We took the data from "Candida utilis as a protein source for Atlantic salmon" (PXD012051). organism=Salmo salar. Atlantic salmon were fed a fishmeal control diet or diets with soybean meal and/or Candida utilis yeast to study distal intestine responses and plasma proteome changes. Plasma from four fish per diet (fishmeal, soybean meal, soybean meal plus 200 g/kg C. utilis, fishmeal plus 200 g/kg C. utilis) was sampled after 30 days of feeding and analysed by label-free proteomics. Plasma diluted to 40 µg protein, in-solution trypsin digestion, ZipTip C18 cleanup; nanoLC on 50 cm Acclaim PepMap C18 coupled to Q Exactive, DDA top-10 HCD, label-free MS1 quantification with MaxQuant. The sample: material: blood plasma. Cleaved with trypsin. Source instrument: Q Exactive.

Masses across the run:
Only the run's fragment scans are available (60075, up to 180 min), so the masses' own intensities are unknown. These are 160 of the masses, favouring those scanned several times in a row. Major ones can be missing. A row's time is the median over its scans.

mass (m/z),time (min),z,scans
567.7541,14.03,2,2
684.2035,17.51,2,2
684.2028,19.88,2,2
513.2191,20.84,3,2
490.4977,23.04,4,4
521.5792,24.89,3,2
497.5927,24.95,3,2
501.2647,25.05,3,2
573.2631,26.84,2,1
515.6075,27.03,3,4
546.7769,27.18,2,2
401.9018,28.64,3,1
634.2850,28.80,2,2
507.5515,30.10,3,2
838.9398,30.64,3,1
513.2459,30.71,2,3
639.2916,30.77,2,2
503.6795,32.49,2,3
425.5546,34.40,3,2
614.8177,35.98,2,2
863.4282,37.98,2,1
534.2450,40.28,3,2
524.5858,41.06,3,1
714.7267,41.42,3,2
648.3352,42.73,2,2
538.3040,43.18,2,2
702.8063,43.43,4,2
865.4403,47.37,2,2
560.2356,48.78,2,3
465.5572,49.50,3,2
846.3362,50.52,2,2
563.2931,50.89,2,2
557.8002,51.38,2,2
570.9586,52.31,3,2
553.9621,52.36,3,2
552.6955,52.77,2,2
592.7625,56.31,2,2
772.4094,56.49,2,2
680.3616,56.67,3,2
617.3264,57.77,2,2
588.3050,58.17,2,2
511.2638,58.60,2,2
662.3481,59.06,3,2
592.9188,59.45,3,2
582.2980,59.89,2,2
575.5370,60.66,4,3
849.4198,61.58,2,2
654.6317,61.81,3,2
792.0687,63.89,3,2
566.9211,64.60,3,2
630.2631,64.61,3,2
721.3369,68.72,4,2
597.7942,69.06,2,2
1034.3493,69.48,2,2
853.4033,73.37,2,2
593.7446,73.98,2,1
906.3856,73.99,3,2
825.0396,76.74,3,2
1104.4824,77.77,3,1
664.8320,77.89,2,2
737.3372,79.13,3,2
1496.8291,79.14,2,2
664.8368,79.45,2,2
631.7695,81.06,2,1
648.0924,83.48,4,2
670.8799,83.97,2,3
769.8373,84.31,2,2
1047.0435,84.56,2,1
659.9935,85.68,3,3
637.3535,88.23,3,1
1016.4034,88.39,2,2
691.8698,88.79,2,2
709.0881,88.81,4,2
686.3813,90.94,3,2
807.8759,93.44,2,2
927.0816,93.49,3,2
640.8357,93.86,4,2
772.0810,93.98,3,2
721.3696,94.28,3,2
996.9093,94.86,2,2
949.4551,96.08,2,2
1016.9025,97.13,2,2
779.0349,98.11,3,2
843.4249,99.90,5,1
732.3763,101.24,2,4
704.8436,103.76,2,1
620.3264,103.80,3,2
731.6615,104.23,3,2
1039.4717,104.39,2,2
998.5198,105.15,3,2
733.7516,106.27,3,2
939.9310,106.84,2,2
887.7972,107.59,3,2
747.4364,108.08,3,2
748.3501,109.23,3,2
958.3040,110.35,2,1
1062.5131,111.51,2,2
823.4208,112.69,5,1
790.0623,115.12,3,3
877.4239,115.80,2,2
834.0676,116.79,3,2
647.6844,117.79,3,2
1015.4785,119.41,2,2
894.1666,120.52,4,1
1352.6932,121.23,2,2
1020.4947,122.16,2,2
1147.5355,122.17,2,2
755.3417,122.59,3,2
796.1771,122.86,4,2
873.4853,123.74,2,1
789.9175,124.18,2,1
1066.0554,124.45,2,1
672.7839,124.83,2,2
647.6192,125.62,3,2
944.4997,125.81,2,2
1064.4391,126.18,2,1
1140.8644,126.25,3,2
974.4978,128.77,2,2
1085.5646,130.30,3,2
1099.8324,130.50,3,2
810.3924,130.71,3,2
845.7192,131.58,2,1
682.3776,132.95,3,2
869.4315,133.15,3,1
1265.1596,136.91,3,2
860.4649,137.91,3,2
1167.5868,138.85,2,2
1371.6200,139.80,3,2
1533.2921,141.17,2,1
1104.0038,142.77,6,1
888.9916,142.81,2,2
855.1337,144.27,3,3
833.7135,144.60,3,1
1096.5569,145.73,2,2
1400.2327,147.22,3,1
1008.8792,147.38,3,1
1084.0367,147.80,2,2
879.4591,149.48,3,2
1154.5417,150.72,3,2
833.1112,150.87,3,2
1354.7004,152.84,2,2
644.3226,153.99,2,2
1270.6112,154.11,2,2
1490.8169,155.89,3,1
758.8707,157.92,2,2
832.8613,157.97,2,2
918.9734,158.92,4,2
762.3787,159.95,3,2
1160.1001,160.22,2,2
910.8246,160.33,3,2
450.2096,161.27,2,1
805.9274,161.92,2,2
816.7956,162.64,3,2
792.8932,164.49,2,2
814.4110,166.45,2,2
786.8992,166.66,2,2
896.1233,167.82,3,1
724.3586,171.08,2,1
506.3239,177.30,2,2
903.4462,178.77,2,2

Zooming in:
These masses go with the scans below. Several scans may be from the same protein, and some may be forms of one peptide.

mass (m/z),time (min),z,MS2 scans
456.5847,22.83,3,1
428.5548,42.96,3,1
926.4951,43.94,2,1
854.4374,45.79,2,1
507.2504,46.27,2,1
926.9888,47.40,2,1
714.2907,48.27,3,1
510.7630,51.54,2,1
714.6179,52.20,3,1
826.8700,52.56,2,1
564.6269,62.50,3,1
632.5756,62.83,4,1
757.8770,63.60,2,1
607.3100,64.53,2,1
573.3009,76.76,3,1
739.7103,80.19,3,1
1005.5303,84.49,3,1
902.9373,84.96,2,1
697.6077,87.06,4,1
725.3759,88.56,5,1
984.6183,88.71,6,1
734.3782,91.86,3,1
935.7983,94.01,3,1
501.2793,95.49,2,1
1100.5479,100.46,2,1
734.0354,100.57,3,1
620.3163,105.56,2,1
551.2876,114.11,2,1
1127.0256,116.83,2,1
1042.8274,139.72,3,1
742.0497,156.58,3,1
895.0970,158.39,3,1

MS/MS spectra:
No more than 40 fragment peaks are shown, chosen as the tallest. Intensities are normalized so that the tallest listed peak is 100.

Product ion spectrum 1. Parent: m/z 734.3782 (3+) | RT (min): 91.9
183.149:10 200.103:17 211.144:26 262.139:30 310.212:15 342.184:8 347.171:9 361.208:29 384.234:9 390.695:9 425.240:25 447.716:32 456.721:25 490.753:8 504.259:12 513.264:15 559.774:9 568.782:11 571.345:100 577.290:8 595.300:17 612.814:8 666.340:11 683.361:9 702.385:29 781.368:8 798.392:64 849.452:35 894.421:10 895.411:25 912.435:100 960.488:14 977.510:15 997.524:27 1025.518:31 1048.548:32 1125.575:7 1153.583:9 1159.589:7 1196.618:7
Fragment annotation: y2 +DK (262.139); y3 +V (361.208); y5 +PL (571.345); y6 +M (702.385); y7 +F (849.452); y8 +Q (977.510); y9 +A (1048.548); b3 +QVR (384.234); b6 +PMA (683.361); b6 2+ (342.184); b7 +D (798.392); b8 +N (912.435); b8 2+ (456.721); b9 +L (1025.518); b9 2+ (513.264); b10 +Q (1153.583); b10 2+ (577.290); b11 2+ +A (612.814); y8-NH3 (960.488); y10-NH3 (1159.589); b5-NH3 (595.300); b6-NH3 (666.340); b7-NH3 (781.368); b7-H2O 2+ (390.695); b8-H2O (894.421); b8-NH3 (895.411); b8-H2O 2+ (447.716); b9-H2O 2+ (504.259); b10-NH3 2+ (568.782); a9 (997.524); a10 (1125.575); internal PL-CO (183.149); internal QA (200.103); internal PL (211.144); internal PLV (310.212); internal AQF (347.171); internal PLVD (425.240)
Candidate: QVRPMADNLQAQFMPLVDK
Match confidence: confident
From: a variant or close relative of Type-4 ice-structuring protein LS-12 (AFP4, B5XDA4)

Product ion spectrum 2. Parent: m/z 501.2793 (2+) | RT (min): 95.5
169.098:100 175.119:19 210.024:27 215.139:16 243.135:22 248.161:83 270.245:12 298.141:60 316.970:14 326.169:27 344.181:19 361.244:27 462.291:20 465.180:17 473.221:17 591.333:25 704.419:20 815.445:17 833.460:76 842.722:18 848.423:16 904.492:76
Fragment annotation: y2 +TK (248.161); y3 +L (361.244); y4 +T (462.291); y5 +E (591.333); y6 +I (704.419); y7 +E (833.460); y8 +A (904.492); b2 +PA (169.098); b3 +E (298.141); y7-H2O (815.445); internal TL (215.139); internal EI (243.135); internal IET-H2O (326.169); internal IET (344.181); internal EIET (473.221)
Candidate: PAEIETLTK
Match confidence: confident
From: Type-4 ice-structuring protein LS-12 (AFP4, B5XDA4)

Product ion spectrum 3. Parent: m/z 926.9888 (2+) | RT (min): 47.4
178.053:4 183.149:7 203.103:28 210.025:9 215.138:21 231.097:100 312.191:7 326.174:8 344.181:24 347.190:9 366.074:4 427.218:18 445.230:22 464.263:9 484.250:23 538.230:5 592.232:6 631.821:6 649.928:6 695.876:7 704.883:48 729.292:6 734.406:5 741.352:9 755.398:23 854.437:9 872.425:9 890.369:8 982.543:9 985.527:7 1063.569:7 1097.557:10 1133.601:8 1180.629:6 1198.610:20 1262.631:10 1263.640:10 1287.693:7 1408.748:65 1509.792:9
Fragment annotation: y3 +AEK (347.190); y4 +H (484.250); y6 +QE (741.352); y7 +I (854.437); y8 +K (982.543); y9 +D (1097.557); y10 +T (1198.610); y12 +PL (1408.748); y12 2+ (704.883); y13 +T (1509.792); y13 2+ (755.398); b2 +TE (231.097); b3 +I (344.181); b4 +T (445.230); y12-H2O 2+ (695.876); b3-H2O (326.174); b4-H2O (427.218); a2 (203.103); internal IT (215.138); internal ITP (312.191)
Candidate: TEITPLTDKIQEHAEK
Match confidence: confident
From: Type-4 ice-structuring protein LS-12 (AFP4, B5XDA4) (or a close relative)

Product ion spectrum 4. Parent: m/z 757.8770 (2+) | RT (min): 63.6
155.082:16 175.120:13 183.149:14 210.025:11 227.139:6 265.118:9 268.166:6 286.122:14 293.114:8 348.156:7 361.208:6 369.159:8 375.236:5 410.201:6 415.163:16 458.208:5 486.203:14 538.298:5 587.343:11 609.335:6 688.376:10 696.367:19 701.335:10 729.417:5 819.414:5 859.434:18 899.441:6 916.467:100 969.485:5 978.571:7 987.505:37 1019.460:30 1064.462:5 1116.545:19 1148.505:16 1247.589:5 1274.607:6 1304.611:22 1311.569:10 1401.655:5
Fragment annotation: y1 +R (175.120); y6 (688.376); y7 +M (819.414); y8 +P (916.467); y9 +A (987.505); y10 +E (1116.545); y11 +M (1247.589); y12 +G (1304.611); y13 +P (1401.655); y13 2+ (701.335); b3 +IPG (268.166); y8-NH3 (899.441); y9-H2O (969.485); a2 (183.149); internal PG (155.082); internal PGM (286.122); internal PGME (415.163); internal PGMEA (486.203)
Candidate: IPGMEAPMSQAQVR
Match confidence: confident
From: Coagulation factor VIIi (f7i, A0ABM3D8P3)

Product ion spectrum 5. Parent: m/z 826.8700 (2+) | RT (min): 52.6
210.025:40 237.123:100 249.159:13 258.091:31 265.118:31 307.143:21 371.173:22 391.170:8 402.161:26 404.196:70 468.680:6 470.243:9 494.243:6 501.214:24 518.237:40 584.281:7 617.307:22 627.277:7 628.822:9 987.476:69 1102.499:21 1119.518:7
Fragment annotation: y2 +C[Carbamidomethyl]K (307.143); y3 +P (404.196); y4 +N (518.237); y5 +V (617.307); y8 +PC[Carbamidomethyl]L (987.476); y8 2+ (494.243); y9 +D (1102.499); b2 +TY (265.118); y4-NH3 (501.214); a2 (237.123); internal PC[Carbamidomethyl] (258.091); internal PC[Carbamidomethyl]L (371.173); internal TGQD (402.161); internal PC[Carbamidomethyl]LV (470.243)
Candidate: TYTGQDPC[Carbamidomethyl]LVNPC[Carbamidomethyl]K
Match confidence: confident
From: Coagulation factor VIIi (f7i, A0ABM3D8P3)

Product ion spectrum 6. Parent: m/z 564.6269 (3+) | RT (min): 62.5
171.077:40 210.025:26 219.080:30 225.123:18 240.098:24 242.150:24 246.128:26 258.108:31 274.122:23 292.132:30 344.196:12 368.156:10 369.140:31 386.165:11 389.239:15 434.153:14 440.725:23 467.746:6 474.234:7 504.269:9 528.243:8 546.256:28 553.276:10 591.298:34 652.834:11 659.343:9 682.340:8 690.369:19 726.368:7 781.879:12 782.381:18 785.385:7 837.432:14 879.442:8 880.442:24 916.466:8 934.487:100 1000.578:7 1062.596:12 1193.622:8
Fragment annotation: y3 +IEK (389.239); y4 +D (504.269); y5 +S (591.298); y6 +V (690.369); y7 +F (837.432); y8 +P (934.487); y8 2+ (467.746); y10 +MK (1193.622); b2 +IQ (242.150); y11-NH3 2+ (652.834); b2-NH3 (225.123); internal PFV (344.196); internal QEQ-H2O (368.156); internal QEQ (386.165); internal PFVSD (546.256); internal PFVSDI (659.343)
Candidate: IQEQMKPFVSDIEK
Match confidence: confident
From: Type-4 ice-structuring protein LS-12 (AFP4, B5XDA4)

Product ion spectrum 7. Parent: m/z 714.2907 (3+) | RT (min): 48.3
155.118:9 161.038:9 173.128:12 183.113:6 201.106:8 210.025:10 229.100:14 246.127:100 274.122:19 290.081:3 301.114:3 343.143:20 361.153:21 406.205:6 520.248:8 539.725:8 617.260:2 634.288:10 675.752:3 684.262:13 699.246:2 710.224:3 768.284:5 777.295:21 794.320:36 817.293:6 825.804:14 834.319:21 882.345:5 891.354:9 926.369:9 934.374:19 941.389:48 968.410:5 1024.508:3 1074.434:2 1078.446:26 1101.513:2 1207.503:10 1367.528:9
Fragment annotation: y4 (406.205); y5 +N (520.248); y6 +N (634.288); y7 +C[Carbamidomethyl] (794.320); y8 +F (941.389); y9 +H (1078.446); y9 2+ (539.725); y10 +E (1207.503); y11 +C[Carbamidomethyl] (1367.528); y11 2+ (684.262); y13 2+ +GE (777.295); y14 2+ +N (834.319); b2 +C[Carbamidomethyl]L (274.122); b3 +S (361.153); b8 (934.374); y6-NH3 (617.260); y11-NH3 2+ (675.752); y13-H2O 2+ (768.284); y14-NH3 2+ (825.804); y15-NH3 2+ (882.345); b3-H2O (343.143); a2 (246.127); internal EC[Carbamidomethyl] (290.081); internal NGE (301.114)
Candidate: C[Carbamidomethyl]LSLNGEC[Carbamidomethyl]EHFC[Carbamidomethyl]NNSGSR
Match confidence: confident
From: Coagulation factor VIIi (f7i, A0ABM3D8P3)

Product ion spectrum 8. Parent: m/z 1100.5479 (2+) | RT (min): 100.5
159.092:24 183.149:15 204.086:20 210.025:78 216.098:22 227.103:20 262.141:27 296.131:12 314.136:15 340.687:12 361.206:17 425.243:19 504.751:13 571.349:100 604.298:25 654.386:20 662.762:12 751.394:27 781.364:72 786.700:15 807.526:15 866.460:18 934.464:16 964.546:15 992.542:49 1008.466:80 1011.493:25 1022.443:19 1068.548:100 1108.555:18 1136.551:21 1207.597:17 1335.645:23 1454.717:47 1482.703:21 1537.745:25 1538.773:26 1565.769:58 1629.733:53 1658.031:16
Relative to scan 1, the neutral mass is about 1.03 Da lighter. Recurring here: that scan's y2, y3 and y5.
Fragment annotation: y2 +DK (262.141); y3 +V (361.206); y5 +PL (571.349); b7 (781.364); b9 2+ +NL (504.751); b10 +Q (1136.551); b11 +A (1207.597); b11 2+ (604.298); b12 +Q (1335.645); b13 +F (1482.703); b14 +M[Oxidation] (1629.733); y6-CH4SO (654.386); a10 (1108.555); a13 (1454.717); p-CH4SO 2+ (1068.548)
Candidate: [Gln->pyro-Glu]-QVRPMADNLQAQFM[Oxidation]PLVDK
Match confidence: confident
From: a variant or close relative of Type-4 ice-structuring protein LS-12 (AFP4, B5XDA4)

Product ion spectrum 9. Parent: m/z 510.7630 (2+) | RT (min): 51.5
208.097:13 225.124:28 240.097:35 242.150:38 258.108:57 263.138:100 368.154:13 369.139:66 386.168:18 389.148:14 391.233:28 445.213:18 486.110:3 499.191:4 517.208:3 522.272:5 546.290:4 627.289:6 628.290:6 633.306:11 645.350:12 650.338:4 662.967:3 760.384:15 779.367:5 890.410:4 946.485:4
Relative to scan 6, the neutral mass is about 671.35 Da lighter. Recurring here: scan 6's b2. Shifted by that mass: that scan's y8 to 263.138 (y2 here), y10 to 522.272 (y4 here).
Fragment annotation: y2 +PF (263.138); y3 +K (391.233); y4 +M (522.272); y5 +Q (650.338); y6 +E (779.367); b2 +IQ (242.150); y5-NH3 (633.306); y7-NH3 (890.410); y7-H2O 2+ (445.213); b2-NH3 (225.124); internal QE-H2O (240.097); internal QE (258.108); internal QEQ-H2O (368.154); internal QEQ (386.168); internal EQM (389.148); internal QEQM (517.208)
Candidate: IQEQMKPF
Match confidence: confident
From: Type-4 ice-structuring protein LS-12 (AFP4, B5XDA4)

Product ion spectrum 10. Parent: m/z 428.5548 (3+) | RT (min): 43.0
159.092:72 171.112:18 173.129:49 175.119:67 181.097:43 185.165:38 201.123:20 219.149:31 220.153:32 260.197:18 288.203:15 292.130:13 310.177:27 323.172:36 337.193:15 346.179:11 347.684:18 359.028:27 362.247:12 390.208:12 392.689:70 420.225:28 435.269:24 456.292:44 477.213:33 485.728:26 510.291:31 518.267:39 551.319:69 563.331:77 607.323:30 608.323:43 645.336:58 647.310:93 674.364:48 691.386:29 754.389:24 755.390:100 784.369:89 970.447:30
Fragment annotation: y1 +R (175.119); y3 +TN (390.208); y4 +Q (518.267); y5 +E (647.310); y6 +H (784.369); y6 2+ (392.689); y7 +W (970.447); y7 2+ (485.728); b2 +IS (201.123); y7-NH3 2+ (477.213); a2 (173.129); W immonium (159.092)
Candidate: ISLWHEQTNR
Match confidence: confident
From: Olfactomedin-like protein 3A (olfml3b, A0A1S3LAK8)

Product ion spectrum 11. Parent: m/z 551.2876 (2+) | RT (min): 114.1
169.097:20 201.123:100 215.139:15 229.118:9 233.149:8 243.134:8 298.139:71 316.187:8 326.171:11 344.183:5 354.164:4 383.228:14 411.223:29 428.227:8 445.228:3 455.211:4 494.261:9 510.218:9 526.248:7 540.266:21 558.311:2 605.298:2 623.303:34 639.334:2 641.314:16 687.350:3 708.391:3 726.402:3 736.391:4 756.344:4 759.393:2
Fragment annotation: y2 +LT (233.149); b2 +DI (229.118); b3 +P (326.171); b5 +AE (526.248); b6 +I (639.334); y2-H2O (215.139); y3-H2O (316.187); y4-H2O (445.228); y5-H2O (558.311); y6-H2O (687.350); a2 (201.123); internal PAE (298.139); internal IET (344.183); internal IPAE (411.223); internal PAEIE (540.266); internal PAEIET (641.314)
Candidate: DIPAEIETLT
Match confidence: confident
From: Type-4 ice-structuring protein LS-12 (AFP4, B5XDA4)

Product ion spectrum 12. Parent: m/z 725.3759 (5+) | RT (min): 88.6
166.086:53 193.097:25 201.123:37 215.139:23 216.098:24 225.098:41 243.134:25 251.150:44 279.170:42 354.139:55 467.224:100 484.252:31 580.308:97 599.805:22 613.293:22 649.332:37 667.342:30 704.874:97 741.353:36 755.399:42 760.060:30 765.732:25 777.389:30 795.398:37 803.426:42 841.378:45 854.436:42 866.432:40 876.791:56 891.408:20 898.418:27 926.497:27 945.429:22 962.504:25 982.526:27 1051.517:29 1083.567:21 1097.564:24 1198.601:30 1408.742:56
Fragment annotation: y4 (484.252); y5 +E (613.293); y6 +Q (741.353); y7 +I (854.436); y8 +K (982.526); y9 +D (1097.564); y10 +T (1198.601); y10 2+ (599.805); y12 +PL (1408.742); y12 2+ (704.874); y13 2+ +T (755.399); y16 2+ +TQI (926.497); y19 2+ +EGK (1083.567); y20 3+ +E (765.732); y21 3+ +L (803.426); y23 3+ +GY (876.791); b2 +SH (225.098); b3 +E (354.139); b4 +L (467.224); b5 +I (580.308); b6 +S (667.342); b7 +Q (795.398); b8 +A (866.432); b10 +QG (1051.517); b6-H2O (649.332); b7-H2O (777.389); internal IS (201.123); internal IT (215.139); internal SQ (216.098); internal EL (243.134)
Candidate: SHELISQAQGYLEEGKTQITPLTDKIQEHAEK selected as M+1
Match confidence: fairly confident
From: Type-4 ice-structuring protein LS-12 (AFP4, B5XDA4)

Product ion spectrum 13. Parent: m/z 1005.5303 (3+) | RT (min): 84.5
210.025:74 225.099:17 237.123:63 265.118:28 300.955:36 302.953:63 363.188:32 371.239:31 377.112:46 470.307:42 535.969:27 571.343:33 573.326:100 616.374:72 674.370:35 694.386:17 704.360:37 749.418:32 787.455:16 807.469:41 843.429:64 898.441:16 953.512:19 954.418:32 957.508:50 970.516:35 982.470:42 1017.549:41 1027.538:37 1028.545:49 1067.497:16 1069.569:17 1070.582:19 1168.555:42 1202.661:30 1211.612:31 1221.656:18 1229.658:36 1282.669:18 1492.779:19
Fragment annotation: y3 +TDK (363.188); y5 +PL (573.326); y6 +T (674.370); y7 +I (787.455); y9 +TE (1017.549); y11 +GK (1202.661); b6 (694.386); b7 +I (807.469); b11 (1221.656); b16-NH3 2+ (898.441)
Candidate: VKSHELISQAQGYLEEGKTEITPLTDK
Match confidence: fairly confident
From: Type-4 ice-structuring protein LS-12 (AFP4, B5XDA4) (or a close relative)

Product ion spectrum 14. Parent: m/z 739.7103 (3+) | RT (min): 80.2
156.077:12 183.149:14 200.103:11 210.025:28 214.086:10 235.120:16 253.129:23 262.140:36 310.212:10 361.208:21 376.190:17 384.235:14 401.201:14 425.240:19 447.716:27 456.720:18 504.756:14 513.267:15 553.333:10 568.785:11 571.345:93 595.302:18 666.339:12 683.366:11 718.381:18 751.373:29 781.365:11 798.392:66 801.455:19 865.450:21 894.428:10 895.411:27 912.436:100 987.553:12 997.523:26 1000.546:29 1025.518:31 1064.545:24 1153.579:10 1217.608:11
Against scan 1, the neutral mass is about 16.00 Da heavier. Recurring here: that scan's b8, b8 2+, b9, b9 2+, b10, y2, y3 and y5. Shifted by that mass: scan 1's y6 to 718.381, y7 to 865.450, y9 to 1064.545.
Fragment annotation: y2 +DK (262.140); y3 +V (361.208); y5 +PL (571.345); y6 +M[Oxidation] (718.381); y7 +F (865.450); y9 +AQ (1064.545); b3 +QVR (384.235); b6 +PMA (683.366); b7 +D (798.392); b8 +N (912.436); b8 2+ (456.720); b9 +L (1025.518); b9 2+ (513.267); b10 +Q (1153.579); y5-H2O (553.333); y7-CH4SO (801.455); y9-CH4SO (1000.546); b5-NH3 (595.302); b6-NH3 (666.339); b7-NH3 (781.365); b8-H2O (894.428); b8-NH3 (895.411); b8-H2O 2+ (447.716); b9-NH3 2+ (504.756); b10-NH3 2+ (568.785); a9 (997.523); internal QA (200.103); internal PLV (310.212); internal PLVD (425.240)
Candidate: QVRPMADNLQAQFM[Oxidation]PLVDK
Match confidence: confident
From: a variant or close relative of Type-4 ice-structuring protein LS-12 (AFP4, B5XDA4)

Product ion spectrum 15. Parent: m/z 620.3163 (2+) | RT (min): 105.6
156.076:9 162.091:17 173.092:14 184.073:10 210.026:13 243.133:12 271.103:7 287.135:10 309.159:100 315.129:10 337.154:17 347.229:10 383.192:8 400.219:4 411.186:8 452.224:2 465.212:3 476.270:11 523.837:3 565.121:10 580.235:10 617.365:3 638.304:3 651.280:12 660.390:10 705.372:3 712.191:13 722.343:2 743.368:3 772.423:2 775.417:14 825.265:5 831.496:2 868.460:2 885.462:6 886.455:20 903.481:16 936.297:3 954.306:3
Fragment annotation: y3 +TVK (347.229); y4 +E (476.270); y6 +AI (660.390); y7 +D (775.417); y8 +Q (903.481); b2 +[Delta:H(2)C(2)]-YF (337.154); b3 +Q (465.212); b4 +D (580.235); b5 +A (651.280); y8-H2O (885.462); y8-NH3 (886.455); a1 (162.091); a2 (309.159); internal IE (243.133); internal QDA (315.129)
Candidate: [Delta:H(2)C(2)]-YFQDAIETVK
Match confidence: leaning
From: Type-4 ice-structuring protein LS-12 (AFP4, B5XDA4), if the peptide is right

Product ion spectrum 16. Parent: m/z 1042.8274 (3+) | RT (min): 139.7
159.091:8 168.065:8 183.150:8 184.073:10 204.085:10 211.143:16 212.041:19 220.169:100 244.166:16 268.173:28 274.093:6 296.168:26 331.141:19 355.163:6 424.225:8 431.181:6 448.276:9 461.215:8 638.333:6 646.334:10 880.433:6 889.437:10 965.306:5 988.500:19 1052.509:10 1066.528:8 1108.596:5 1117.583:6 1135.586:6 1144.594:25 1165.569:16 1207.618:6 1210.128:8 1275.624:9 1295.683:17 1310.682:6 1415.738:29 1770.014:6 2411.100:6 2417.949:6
Fragment annotation: y2 +PK (244.166); y4 +GC[Carbamidomethyl] (461.215); y6 +GK (646.334); y8 +GW (889.437); y9 +V (988.500); y11 +GV (1144.594); y12 +M (1275.624); y19-NH3 2+ (1052.509); internal YFL (424.225); W immonium (159.091)
Candidate: GDDGSPLVTYYGTTYFLMGVVGWGKGC[Carbamidomethyl]PK selected as M+1
Match confidence: fairly confident
From: Coagulation factor VIIi (f7i, A0ABM3D8P3)

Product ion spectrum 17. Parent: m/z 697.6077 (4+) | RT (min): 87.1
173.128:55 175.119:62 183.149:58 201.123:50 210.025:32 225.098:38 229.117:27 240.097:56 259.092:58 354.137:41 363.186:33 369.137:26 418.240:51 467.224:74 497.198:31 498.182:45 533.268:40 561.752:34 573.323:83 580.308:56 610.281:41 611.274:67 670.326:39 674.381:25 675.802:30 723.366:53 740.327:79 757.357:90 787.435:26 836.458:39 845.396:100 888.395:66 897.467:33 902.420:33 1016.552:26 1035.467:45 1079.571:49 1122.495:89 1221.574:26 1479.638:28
Compared with scan 13, this peptide measures about 227.17 Da lighter. Recurring here: scan 13's y3 and y5. Shifted by that mass: that scan's b6 to 467.224 (b4 here), b7 to 580.308 (b5 here).
Fragment annotation: y3 +TDK (363.186); y5 +PL (573.323); y16 2+ (897.467); b2 +SH (225.098); b3 +E (354.137); b4 +L (467.224); b5 +I (580.308)
Candidate: SHELISQAQGYLEEGKTEITPLTDK
Match confidence: fairly confident
From: Type-4 ice-structuring protein LS-12 (AFP4, B5XDA4) (or a close relative)
Another precursor seems to contribute: QQEELLLKNPIEEVSFMSHDKDR/4 at m/z 697.10, with y1 (175.119); y3 (418.240); y4 (533.268); y5 (670.326); y6 (757.357); y7 (888.395); y8 (1035.467); y9 (1122.495); y10 (1221.574)

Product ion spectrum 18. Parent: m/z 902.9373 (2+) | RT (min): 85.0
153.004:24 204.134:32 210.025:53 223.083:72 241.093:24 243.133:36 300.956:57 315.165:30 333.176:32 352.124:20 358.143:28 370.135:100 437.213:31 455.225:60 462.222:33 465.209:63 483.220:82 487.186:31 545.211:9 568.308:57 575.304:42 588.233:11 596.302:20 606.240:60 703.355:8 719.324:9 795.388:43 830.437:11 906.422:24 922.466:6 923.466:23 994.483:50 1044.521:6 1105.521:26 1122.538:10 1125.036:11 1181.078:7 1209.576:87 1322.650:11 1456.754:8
Fragment annotation: y2 +GK (204.134); y3 +E (333.176); y4 +E (462.222); y5 +L (575.304); y7 +GY (795.388); y9 +AQ (994.483); y10 +Q (1122.538); y11 +S (1209.576); y12 +I (1322.650); b2 +SH[Oxidation] (241.093); b3 +E (370.135); b4 +L (483.220); b5 +I (596.302); y3-H2O (315.165); y8-NH3 (906.422); y10-NH3 (1105.521); b2-H2O (223.083); b3-H2O (352.124); b4-H2O (465.209); a4 (455.225); a5 (568.308); internal EL (243.133)
Candidate: SH[Oxidation]ELISQAQGYLEEGK
Match confidence: leaning
From: Type-4 ice-structuring protein LS-12 (AFP4, B5XDA4), if the peptide is right

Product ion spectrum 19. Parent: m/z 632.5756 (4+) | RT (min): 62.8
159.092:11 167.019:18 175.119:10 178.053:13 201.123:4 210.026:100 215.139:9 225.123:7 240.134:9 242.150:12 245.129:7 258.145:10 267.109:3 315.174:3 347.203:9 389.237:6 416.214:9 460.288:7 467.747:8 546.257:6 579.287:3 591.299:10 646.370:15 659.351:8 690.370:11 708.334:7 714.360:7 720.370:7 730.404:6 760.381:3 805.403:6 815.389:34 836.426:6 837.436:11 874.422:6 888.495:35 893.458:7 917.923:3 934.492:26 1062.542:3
Compared with scan 6, the neutral mass is about 835.41 Da heavier. The peaks in common include scan 6's b2, y3, y5, y6, y7, y8 and y8 2+.
Fragment annotation: y3 +IEK (389.237); y5 +SD (591.299); y6 +V (690.370); y7 +F (837.436); y8 +P (934.492); y8 2+ (467.747); y20 3+ (805.403); b2 +IQ (242.150); b5 +EHA (579.287); b6 +E (708.334); b7 +K (836.426); y2-H2O (258.145); b2-NH3 (225.123); internal PFVSD (546.257)
Candidate: IQEHAEKIQEQMKPFVSDIEK
Match confidence: confident
From: Type-4 ice-structuring protein LS-12 (AFP4, B5XDA4)

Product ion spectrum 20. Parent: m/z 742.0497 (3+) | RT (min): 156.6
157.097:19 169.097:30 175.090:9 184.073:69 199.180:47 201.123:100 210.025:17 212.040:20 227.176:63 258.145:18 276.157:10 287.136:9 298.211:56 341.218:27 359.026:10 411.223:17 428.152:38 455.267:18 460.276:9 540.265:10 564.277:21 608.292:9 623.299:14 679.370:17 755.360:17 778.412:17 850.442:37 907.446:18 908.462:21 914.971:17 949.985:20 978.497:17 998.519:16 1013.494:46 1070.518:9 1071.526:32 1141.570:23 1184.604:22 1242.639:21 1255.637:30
Fragment annotation: y2 +EK (276.157); y4 +AI (460.276); y7 +FQD (850.442); y8 +Y (1013.494); y9 +K (1141.570); y10 +T (1242.639); y16 2+ (949.985); y17 2+ +P (998.519); y2-H2O (258.145); a2 (201.123); internal IPAE (411.223); internal PAEIE (540.265)
Candidate: DIPAEIETLTKYFQDAIEK
Match confidence: fairly confident
From: a variant or close relative of Type-4 ice-structuring protein LS-12 (AFP4, B5XDA4)

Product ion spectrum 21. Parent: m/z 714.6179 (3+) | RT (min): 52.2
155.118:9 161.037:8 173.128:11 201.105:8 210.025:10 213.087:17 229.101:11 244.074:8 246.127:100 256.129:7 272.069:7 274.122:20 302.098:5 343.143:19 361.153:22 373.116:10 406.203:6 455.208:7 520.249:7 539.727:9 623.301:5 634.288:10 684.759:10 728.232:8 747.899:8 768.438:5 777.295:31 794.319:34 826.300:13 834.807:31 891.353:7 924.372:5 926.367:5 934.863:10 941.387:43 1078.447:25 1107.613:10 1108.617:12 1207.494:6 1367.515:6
Compared with scan 7, this peptide measures about 0.98 Da heavier. The peaks in common include scan 7's y6, y7, y8, y9, y9 2+, y10, y11 and y13 2+. Moved by the same mass, divided by the ion's charge: scan 7's y14 2+ to 834.807.
Fragment annotation: y4 (406.203); y5 +N (520.249); y6 +N (634.288); y7 +C[Carbamidomethyl] (794.319); y8 +F (941.387); y9 +H (1078.447); y9 2+ (539.727); y10 +E (1207.494); y11 +C[Carbamidomethyl] (1367.515); y13 2+ +GE (777.295); y14 2+ +N[Deamidated] (834.807); y15 2+ +L (891.353); y16 2+ +S (934.863); b2 +C[Carbamidomethyl]L (274.122); b3 +S (361.153); y14-NH3 2+ (826.300); b3-H2O (343.143); a2 (246.127); internal N[Deamidated]GE (302.098)
Candidate: C[Carbamidomethyl]LSLN[Deamidated]GEC[Carbamidomethyl]EHFC[Carbamidomethyl]NNSGSR
Match confidence: confident
From: Coagulation factor VIIi (f7i, A0ABM3D8P3)

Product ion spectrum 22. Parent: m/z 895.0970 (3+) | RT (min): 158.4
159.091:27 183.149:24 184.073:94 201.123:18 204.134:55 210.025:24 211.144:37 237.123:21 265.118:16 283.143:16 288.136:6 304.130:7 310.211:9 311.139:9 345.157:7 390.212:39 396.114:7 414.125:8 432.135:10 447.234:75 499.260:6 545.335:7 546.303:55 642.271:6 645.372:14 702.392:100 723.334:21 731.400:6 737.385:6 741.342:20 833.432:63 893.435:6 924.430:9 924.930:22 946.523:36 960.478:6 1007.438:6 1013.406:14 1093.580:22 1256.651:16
Fragment annotation: y2 +GK (204.134); y3 +W (390.212); y4 +G (447.234); y5 +V (546.303); y6 +V (645.372); y7 +G (702.392); y8 +M (833.432); y9 +L (946.523); y10 +F (1093.580); y11 +Y (1256.651); b5 (432.135); b7 +PL (642.271); b8 +V (741.342); b5-H2O (414.125); b8-H2O (723.334); internal PL-CO (183.149); internal VT (201.123); internal PL (211.144); internal TY-CO (237.123); internal TY (265.118); internal YF-CO (283.143); internal MGV (288.136); internal PLV (310.211); internal YF (311.139); internal PLVTYY (737.385); W immonium (159.091)
Candidate: GDDGSPLVTYYGTTYFLMGVVGWGK
Match confidence: confident
From: Coagulation factor VIIi (f7i, A0ABM3D8P3)

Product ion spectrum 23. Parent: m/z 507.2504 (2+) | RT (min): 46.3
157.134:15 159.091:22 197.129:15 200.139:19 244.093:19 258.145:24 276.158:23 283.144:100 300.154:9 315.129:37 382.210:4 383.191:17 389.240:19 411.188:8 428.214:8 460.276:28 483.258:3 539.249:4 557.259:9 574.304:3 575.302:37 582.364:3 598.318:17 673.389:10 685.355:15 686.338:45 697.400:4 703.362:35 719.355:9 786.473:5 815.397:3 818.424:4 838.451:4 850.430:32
Against scan 20, the neutral mass is about 1210.64 Da lighter. The peaks in common include scan 20's y2, y4 and y7.
Fragment annotation: y2 +EK (276.158); y3 +I (389.240); y4 +A (460.276); y5 +D (575.302); y6 +Q (703.362); y7 +F (850.430); y2-H2O (258.145); y6-H2O (685.355); y6-NH3 (686.338); a2 (283.144); internal QD (244.093); internal DAI (300.154); internal QDA (315.129); internal QDAI (428.214)
Candidate: YFQDAIEK
Match confidence: confident
From: a variant or close relative of Type-4 ice-structuring protein LS-12 (AFP4, B5XDA4)

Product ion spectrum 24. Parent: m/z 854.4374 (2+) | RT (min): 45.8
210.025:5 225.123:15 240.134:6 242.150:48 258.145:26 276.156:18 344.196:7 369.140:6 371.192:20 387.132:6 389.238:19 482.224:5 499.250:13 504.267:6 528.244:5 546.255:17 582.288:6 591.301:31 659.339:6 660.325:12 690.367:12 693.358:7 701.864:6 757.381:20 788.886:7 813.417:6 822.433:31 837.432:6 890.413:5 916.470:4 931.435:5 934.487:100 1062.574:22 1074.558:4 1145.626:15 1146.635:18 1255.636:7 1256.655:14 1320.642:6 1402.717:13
Against scan 6, this peptide measures about 16.00 Da heavier. Shared peaks include that scan's b2, y3, y4, y5, y6, y7 and y8.
Fragment annotation: y2 +EK (276.156); y3 +I (389.238); y4 +D (504.267); y5 +S (591.301); y6 +V (690.367); y7 +F (837.432); y8 +P (934.487); y9 +K (1062.574); b2 +IQ (242.150); b3 +E (371.192); b4 +Q (499.250); b11 2+ (660.325); y2-H2O (258.145); y8-H2O (916.470); y10-CH4SO (1145.626); y11-NH3 (1320.642); y12-CH4SO (1402.717); y13-H2O 2+ (788.886); b2-NH3 (225.123); b4-NH3 (482.224); b5-CH4SO (582.288); b11-CH4SO (1255.636); p-CH4SO 2+ (822.433); internal PFV (344.196); internal PFVSD (546.255); internal PFVSDI (659.339); y10-CH4SO M+1 (1146.635)
Candidate: IQEQM[Oxidation]KPFVSDIEK
Match confidence: confident
From: Type-4 ice-structuring protein LS-12 (AFP4, B5XDA4)

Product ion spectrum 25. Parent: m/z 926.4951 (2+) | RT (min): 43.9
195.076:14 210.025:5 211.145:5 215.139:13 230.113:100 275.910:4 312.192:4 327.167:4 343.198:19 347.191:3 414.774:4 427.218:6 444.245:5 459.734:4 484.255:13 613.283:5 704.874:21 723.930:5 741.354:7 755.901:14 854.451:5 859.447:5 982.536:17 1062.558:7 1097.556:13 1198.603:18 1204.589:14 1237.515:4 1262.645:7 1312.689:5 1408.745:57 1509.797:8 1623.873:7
Fragment annotation: y3 +AEK (347.191); y4 +H (484.255); y6 +QE (741.354); y7 +I (854.451); y8 +K (982.536); y9 +D (1097.556); y10 +T (1198.603); y12 +PL (1408.745); y12 2+ (704.874); y13 +T (1509.797); b2 +TQ (230.113); b3 +I (343.198); b4 +T (444.245); b4-NH3 (427.218); internal PL (211.145); internal IT (215.139); internal ITP (312.192)
Candidate: TQITPLTDKIQEHAEK
Match confidence: confident
From: Type-4 ice-structuring protein LS-12 (AFP4, B5XDA4)

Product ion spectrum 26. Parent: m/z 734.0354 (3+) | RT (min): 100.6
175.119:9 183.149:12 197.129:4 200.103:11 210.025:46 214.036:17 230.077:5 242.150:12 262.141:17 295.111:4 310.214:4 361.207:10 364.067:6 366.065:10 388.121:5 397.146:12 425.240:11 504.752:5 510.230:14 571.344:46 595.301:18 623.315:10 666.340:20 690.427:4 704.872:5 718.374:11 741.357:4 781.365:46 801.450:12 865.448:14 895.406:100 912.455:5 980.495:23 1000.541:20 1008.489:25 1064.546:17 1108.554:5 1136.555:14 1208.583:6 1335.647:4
Same neutral mass as scan 8, in a different charge state and at about the same time. Recurring here: that scan's b7, b9 2+, b10, b12, y2, y3 and y5.
Fragment annotation: y2 +DK (262.141); y3 +V (361.207); y5 +PL (571.344); y6 +M[Oxidation] (718.374); y7 +F (865.448); y9 +AQ (1064.546); b5 (595.301); b6 +A (666.340); b7 +D (781.365); b8 +N (895.406); b9 +L (1008.489); b9 2+ (504.752); b10 +Q (1136.555); b12 +AQ (1335.647); y7-CH4SO (801.450); y9-CH4SO (1000.541); a9 (980.495); a10 (1108.554); internal QA (200.103); internal DN (230.077); internal LQ (242.150); internal FM[Oxidation] (295.111); internal PLV (310.214); internal PLVD (425.240)
Candidate: [Gln->pyro-Glu]-QVRPMADNLQAQFM[Oxidation]PLVDK
Match confidence: confident
From: a variant or close relative of Type-4 ice-structuring protein LS-12 (AFP4, B5XDA4)

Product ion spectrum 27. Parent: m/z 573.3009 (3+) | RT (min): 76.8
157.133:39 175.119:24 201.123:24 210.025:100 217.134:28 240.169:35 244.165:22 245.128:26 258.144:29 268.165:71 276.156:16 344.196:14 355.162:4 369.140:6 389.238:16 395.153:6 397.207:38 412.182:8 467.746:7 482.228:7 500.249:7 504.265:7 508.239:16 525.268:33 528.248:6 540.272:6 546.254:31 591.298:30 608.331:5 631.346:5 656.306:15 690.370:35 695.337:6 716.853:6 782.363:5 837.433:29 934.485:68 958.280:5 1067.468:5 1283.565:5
Relative to scan 6, the neutral mass is about 26.02 Da heavier. The peaks in common include that scan's y3, y4, y5, y6, y7, y8 and y8 2+. Shifted by that mass: scan 6's b2 to 268.165.
Fragment annotation: y2 +EK (276.156); y3 +I (389.238); y4 +D (504.265); y5 +S (591.298); y6 +V (690.370); y7 +F (837.433); y8 +P (934.485); y8 2+ (467.746); b2 +[Delta:H(2)C(2)]-IQ (268.165); b3 +E (397.207); b4 +Q (525.268); b5 +M (656.306); y2-H2O (258.144); y12-H2O 2+ (716.853); b4-NH3 (508.239); a2 (240.169); internal PF-CO (217.134); internal PF (245.128); internal PFV (344.196); internal PFVSD (546.254)
Candidate: [Delta:H(2)C(2)]-IQEQMKPFVSDIEK
Match confidence: fairly confident
From: Type-4 ice-structuring protein LS-12 (AFP4, B5XDA4)

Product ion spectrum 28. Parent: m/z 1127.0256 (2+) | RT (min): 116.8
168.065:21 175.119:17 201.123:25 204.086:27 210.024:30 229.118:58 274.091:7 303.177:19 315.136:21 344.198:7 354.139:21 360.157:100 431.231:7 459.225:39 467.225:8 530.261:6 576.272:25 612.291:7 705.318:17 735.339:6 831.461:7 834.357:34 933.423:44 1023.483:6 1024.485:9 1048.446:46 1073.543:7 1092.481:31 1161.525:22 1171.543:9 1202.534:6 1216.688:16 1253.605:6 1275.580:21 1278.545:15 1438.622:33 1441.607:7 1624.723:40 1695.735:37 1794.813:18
Fragment annotation: y1 +R (175.119); y2 +Q (303.177); y5 +GSE (576.272); y6 +E (705.318); y7 +E (834.357); y8 +V (933.423); y9 +D (1048.446); y10 +I (1161.525); y11 +N (1275.580); y12 +Y (1438.622); y14 +GE (1624.723); y15 +A (1695.735); y16 +V (1794.813); b2 +DL (229.118); b3 +M (360.157); b4 +V (459.225); a2 (201.123); a4 (431.231); internal LMV (344.198)
Candidate: DLMVVAGEYNIDVEEGSEQR
Match confidence: confident
From: Coagulation factor VIIi (f7i, A0ABM3D8P3)

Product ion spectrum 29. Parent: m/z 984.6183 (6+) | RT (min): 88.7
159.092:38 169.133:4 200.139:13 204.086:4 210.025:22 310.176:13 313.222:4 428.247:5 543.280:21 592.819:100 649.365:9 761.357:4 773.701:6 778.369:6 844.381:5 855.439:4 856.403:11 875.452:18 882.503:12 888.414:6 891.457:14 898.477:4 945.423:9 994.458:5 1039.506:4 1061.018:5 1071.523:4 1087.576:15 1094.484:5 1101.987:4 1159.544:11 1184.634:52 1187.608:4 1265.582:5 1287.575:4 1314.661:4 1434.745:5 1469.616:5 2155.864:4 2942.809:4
Fragment annotation: no ion series assigned
Candidate: no reliable match

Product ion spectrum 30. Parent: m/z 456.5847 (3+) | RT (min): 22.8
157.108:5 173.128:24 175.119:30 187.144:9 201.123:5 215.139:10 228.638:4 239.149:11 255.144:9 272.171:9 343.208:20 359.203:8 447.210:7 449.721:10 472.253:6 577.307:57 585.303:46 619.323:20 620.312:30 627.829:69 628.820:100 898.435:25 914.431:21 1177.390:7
Fragment annotation: y1 +R (175.119); y2 +P (272.171); y3 +A (343.208); y4 +E (472.253); y9 (898.435); y9 2+ (449.721); y11 2+ +VR (577.307); y12 2+ +T (627.829); b2 +LT (215.139); y1-H2O (157.108); y2-NH3 (255.144); a2 (187.144); internal TV-CO (173.128); internal TV (201.123)
Candidate: LTVRPSQGGEAPR
Match confidence: confident
From: Fibronectin (fn1a, A0ABM3DPW9)

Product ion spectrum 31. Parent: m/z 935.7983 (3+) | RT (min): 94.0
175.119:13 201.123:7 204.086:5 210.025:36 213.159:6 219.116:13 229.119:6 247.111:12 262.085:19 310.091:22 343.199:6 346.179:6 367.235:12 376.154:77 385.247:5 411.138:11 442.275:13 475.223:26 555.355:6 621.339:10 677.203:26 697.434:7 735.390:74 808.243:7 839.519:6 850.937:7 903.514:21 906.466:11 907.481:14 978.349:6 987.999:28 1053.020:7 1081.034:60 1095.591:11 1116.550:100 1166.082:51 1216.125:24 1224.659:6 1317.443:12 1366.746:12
Fragment annotation: y1 +R (175.119); y4 +PVA (442.275); y7 +QRI (839.519); y11 2+ (621.339); y13 2+ +VE (735.390); y16 2+ +NID (906.466); y17 2+ +Y (987.999); y19 2+ +GE (1081.034); y20 2+ +A (1116.550); y21 2+ +V (1166.082); b2 +DL (229.119); b3 +M[Oxidation] (376.154); b4 +V (475.223); y10-NH3 (1095.591); a2 (201.123); internal M[Oxidation]V-CO (219.116); internal M[Oxidation]V (247.111); internal M[Oxidation]VV (346.179)
Candidate: DLM[Oxidation]VVAGEYNIDVEEGSEQRIPVAR
Match confidence: confident
From: Coagulation factor VIIi (f7i, A0ABM3D8P3)

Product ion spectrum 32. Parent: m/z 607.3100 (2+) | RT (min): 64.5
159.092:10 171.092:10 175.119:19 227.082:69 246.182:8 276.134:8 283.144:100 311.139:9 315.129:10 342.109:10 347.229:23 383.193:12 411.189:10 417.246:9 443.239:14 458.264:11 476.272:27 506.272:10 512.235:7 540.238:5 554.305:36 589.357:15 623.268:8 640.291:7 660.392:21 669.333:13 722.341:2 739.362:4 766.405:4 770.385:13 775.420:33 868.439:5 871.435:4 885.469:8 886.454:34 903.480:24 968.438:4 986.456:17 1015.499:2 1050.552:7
Fragment annotation: y2 +VK (246.182); y3 +T (347.229); y4 +E (476.272); y5 +I (589.357); y6 +A (660.392); y7 +D (775.420); y8 +Q (903.480); y9 +F (1050.552); b2 +YF (311.139); b8 (968.438); y4-H2O (458.264); y8-H2O (885.469); y8-NH3 (886.454); y8-H2O 2+ (443.239); a2 (283.144); internal FQ (276.134); internal QDA (315.129)
Candidate: YFQDAIETVK
Match confidence: confident
From: Type-4 ice-structuring protein LS-12 (AFP4, B5XDA4)

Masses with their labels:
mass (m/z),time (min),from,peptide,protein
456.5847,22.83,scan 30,LTVRPSQGGEAPR,fn1a
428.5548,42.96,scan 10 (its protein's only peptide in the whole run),ISLWHEQTNR,olfml3b (rests on one peptide)
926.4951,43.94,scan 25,TQITPLTDKIQEHAEK,AFP4
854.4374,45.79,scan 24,IQEQM[Oxidation]KPFVSDIEK,AFP4
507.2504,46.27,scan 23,YFQDAIEK,a variant or close relative of AFP4
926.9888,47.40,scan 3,TEITPLTDKIQEHAEK,AFP4 (or a close relative)
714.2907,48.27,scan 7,C[Carbamidomethyl]LSLNGEC[Carbamidomethyl]EHFC[Carbamidomethyl]NNSGSR,f7i
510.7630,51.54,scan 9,IQEQMKPF,AFP4
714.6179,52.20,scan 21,C[Carbamidomethyl]LSLN[Deamidated]GEC[Carbamidomethyl]EHFC[Carbamidomethyl]NNSGSR,f7i
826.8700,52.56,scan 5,TYTGQDPC[Carbamidomethyl]LVNPC[Carbamidomethyl]K,f7i
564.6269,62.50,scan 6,IQEQMKPFVSDIEK,AFP4
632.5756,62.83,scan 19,IQEHAEKIQEQMKPFVSDIEK,AFP4
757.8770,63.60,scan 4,IPGMEAPMSQAQVR,f7i
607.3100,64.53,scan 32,YFQDAIETVK,AFP4
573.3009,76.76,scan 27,[Delta:H(2)C(2)]-IQEQMKPFVSDIEK,AFP4
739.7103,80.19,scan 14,QVRPMADNLQAQFM[Oxidation]PLVDK,a variant or close relative of AFP4
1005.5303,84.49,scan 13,VKSHELISQAQGYLEEGKTEITPLTDK,AFP4 (or a close relative)
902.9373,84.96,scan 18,SH[Oxidation]ELISQAQGYLEEGK (uncertain),"AFP4, if the peptide is right"
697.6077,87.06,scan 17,SHELISQAQGYLEEGKTEITPLTDK,AFP4 (or a close relative)
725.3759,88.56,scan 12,SHELISQAQGYLEEGKTQITPLTDKIQEHAEK selected as M+1,AFP4
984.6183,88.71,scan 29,unassigned,-
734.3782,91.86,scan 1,QVRPMADNLQAQFMPLVDK,a variant or close relative of AFP4
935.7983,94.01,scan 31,DLM[Oxidation]VVAGEYNIDVEEGSEQRIPVAR,f7i
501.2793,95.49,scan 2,PAEIETLTK,AFP4
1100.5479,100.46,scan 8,[Gln->pyro-Glu]-QVRPMADNLQAQFM[Oxidation]PLVDK,a variant or close relative of AFP4
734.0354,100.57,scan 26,[Gln->pyro-Glu]-QVRPMADNLQAQFM[Oxidation]PLVDK,a variant or close relative of AFP4
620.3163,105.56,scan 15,[Delta:H(2)C(2)]-YFQDAIETVK (uncertain),"AFP4, if the peptide is right"
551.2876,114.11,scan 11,DIPAEIETLT,AFP4
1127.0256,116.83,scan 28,DLMVVAGEYNIDVEEGSEQR,f7i
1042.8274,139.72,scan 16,GDDGSPLVTYYGTTYFLMGVVGWGKGC[Carbamidomethyl]PK selected as M+1,f7i
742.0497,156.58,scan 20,DIPAEIETLTKYFQDAIEK,a variant or close relative of AFP4
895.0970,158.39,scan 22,GDDGSPLVTYYGTTYFLMGVVGWGK,f7i

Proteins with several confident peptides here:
- Scans 1, 2, 3, 6, 8, 9, 11, 12, 13, 14, 17, 19, 20, 23, 24, 25, 26, 27 and 32: 14 peptides of Type-4 ice-structuring protein LS-12 (AFP4, B5XDA4) or of its close relatives. Scans 15 and 18 may belong here too.
- Scans 4, 5, 7, 16, 21, 22, 28 and 31: 7 peptides of Coagulation factor VIIi (f7i, A0ABM3D8P3). These scans cover residues 80-93, 128-145, 174-187, 237-261 and 381-409 of its 480 residues.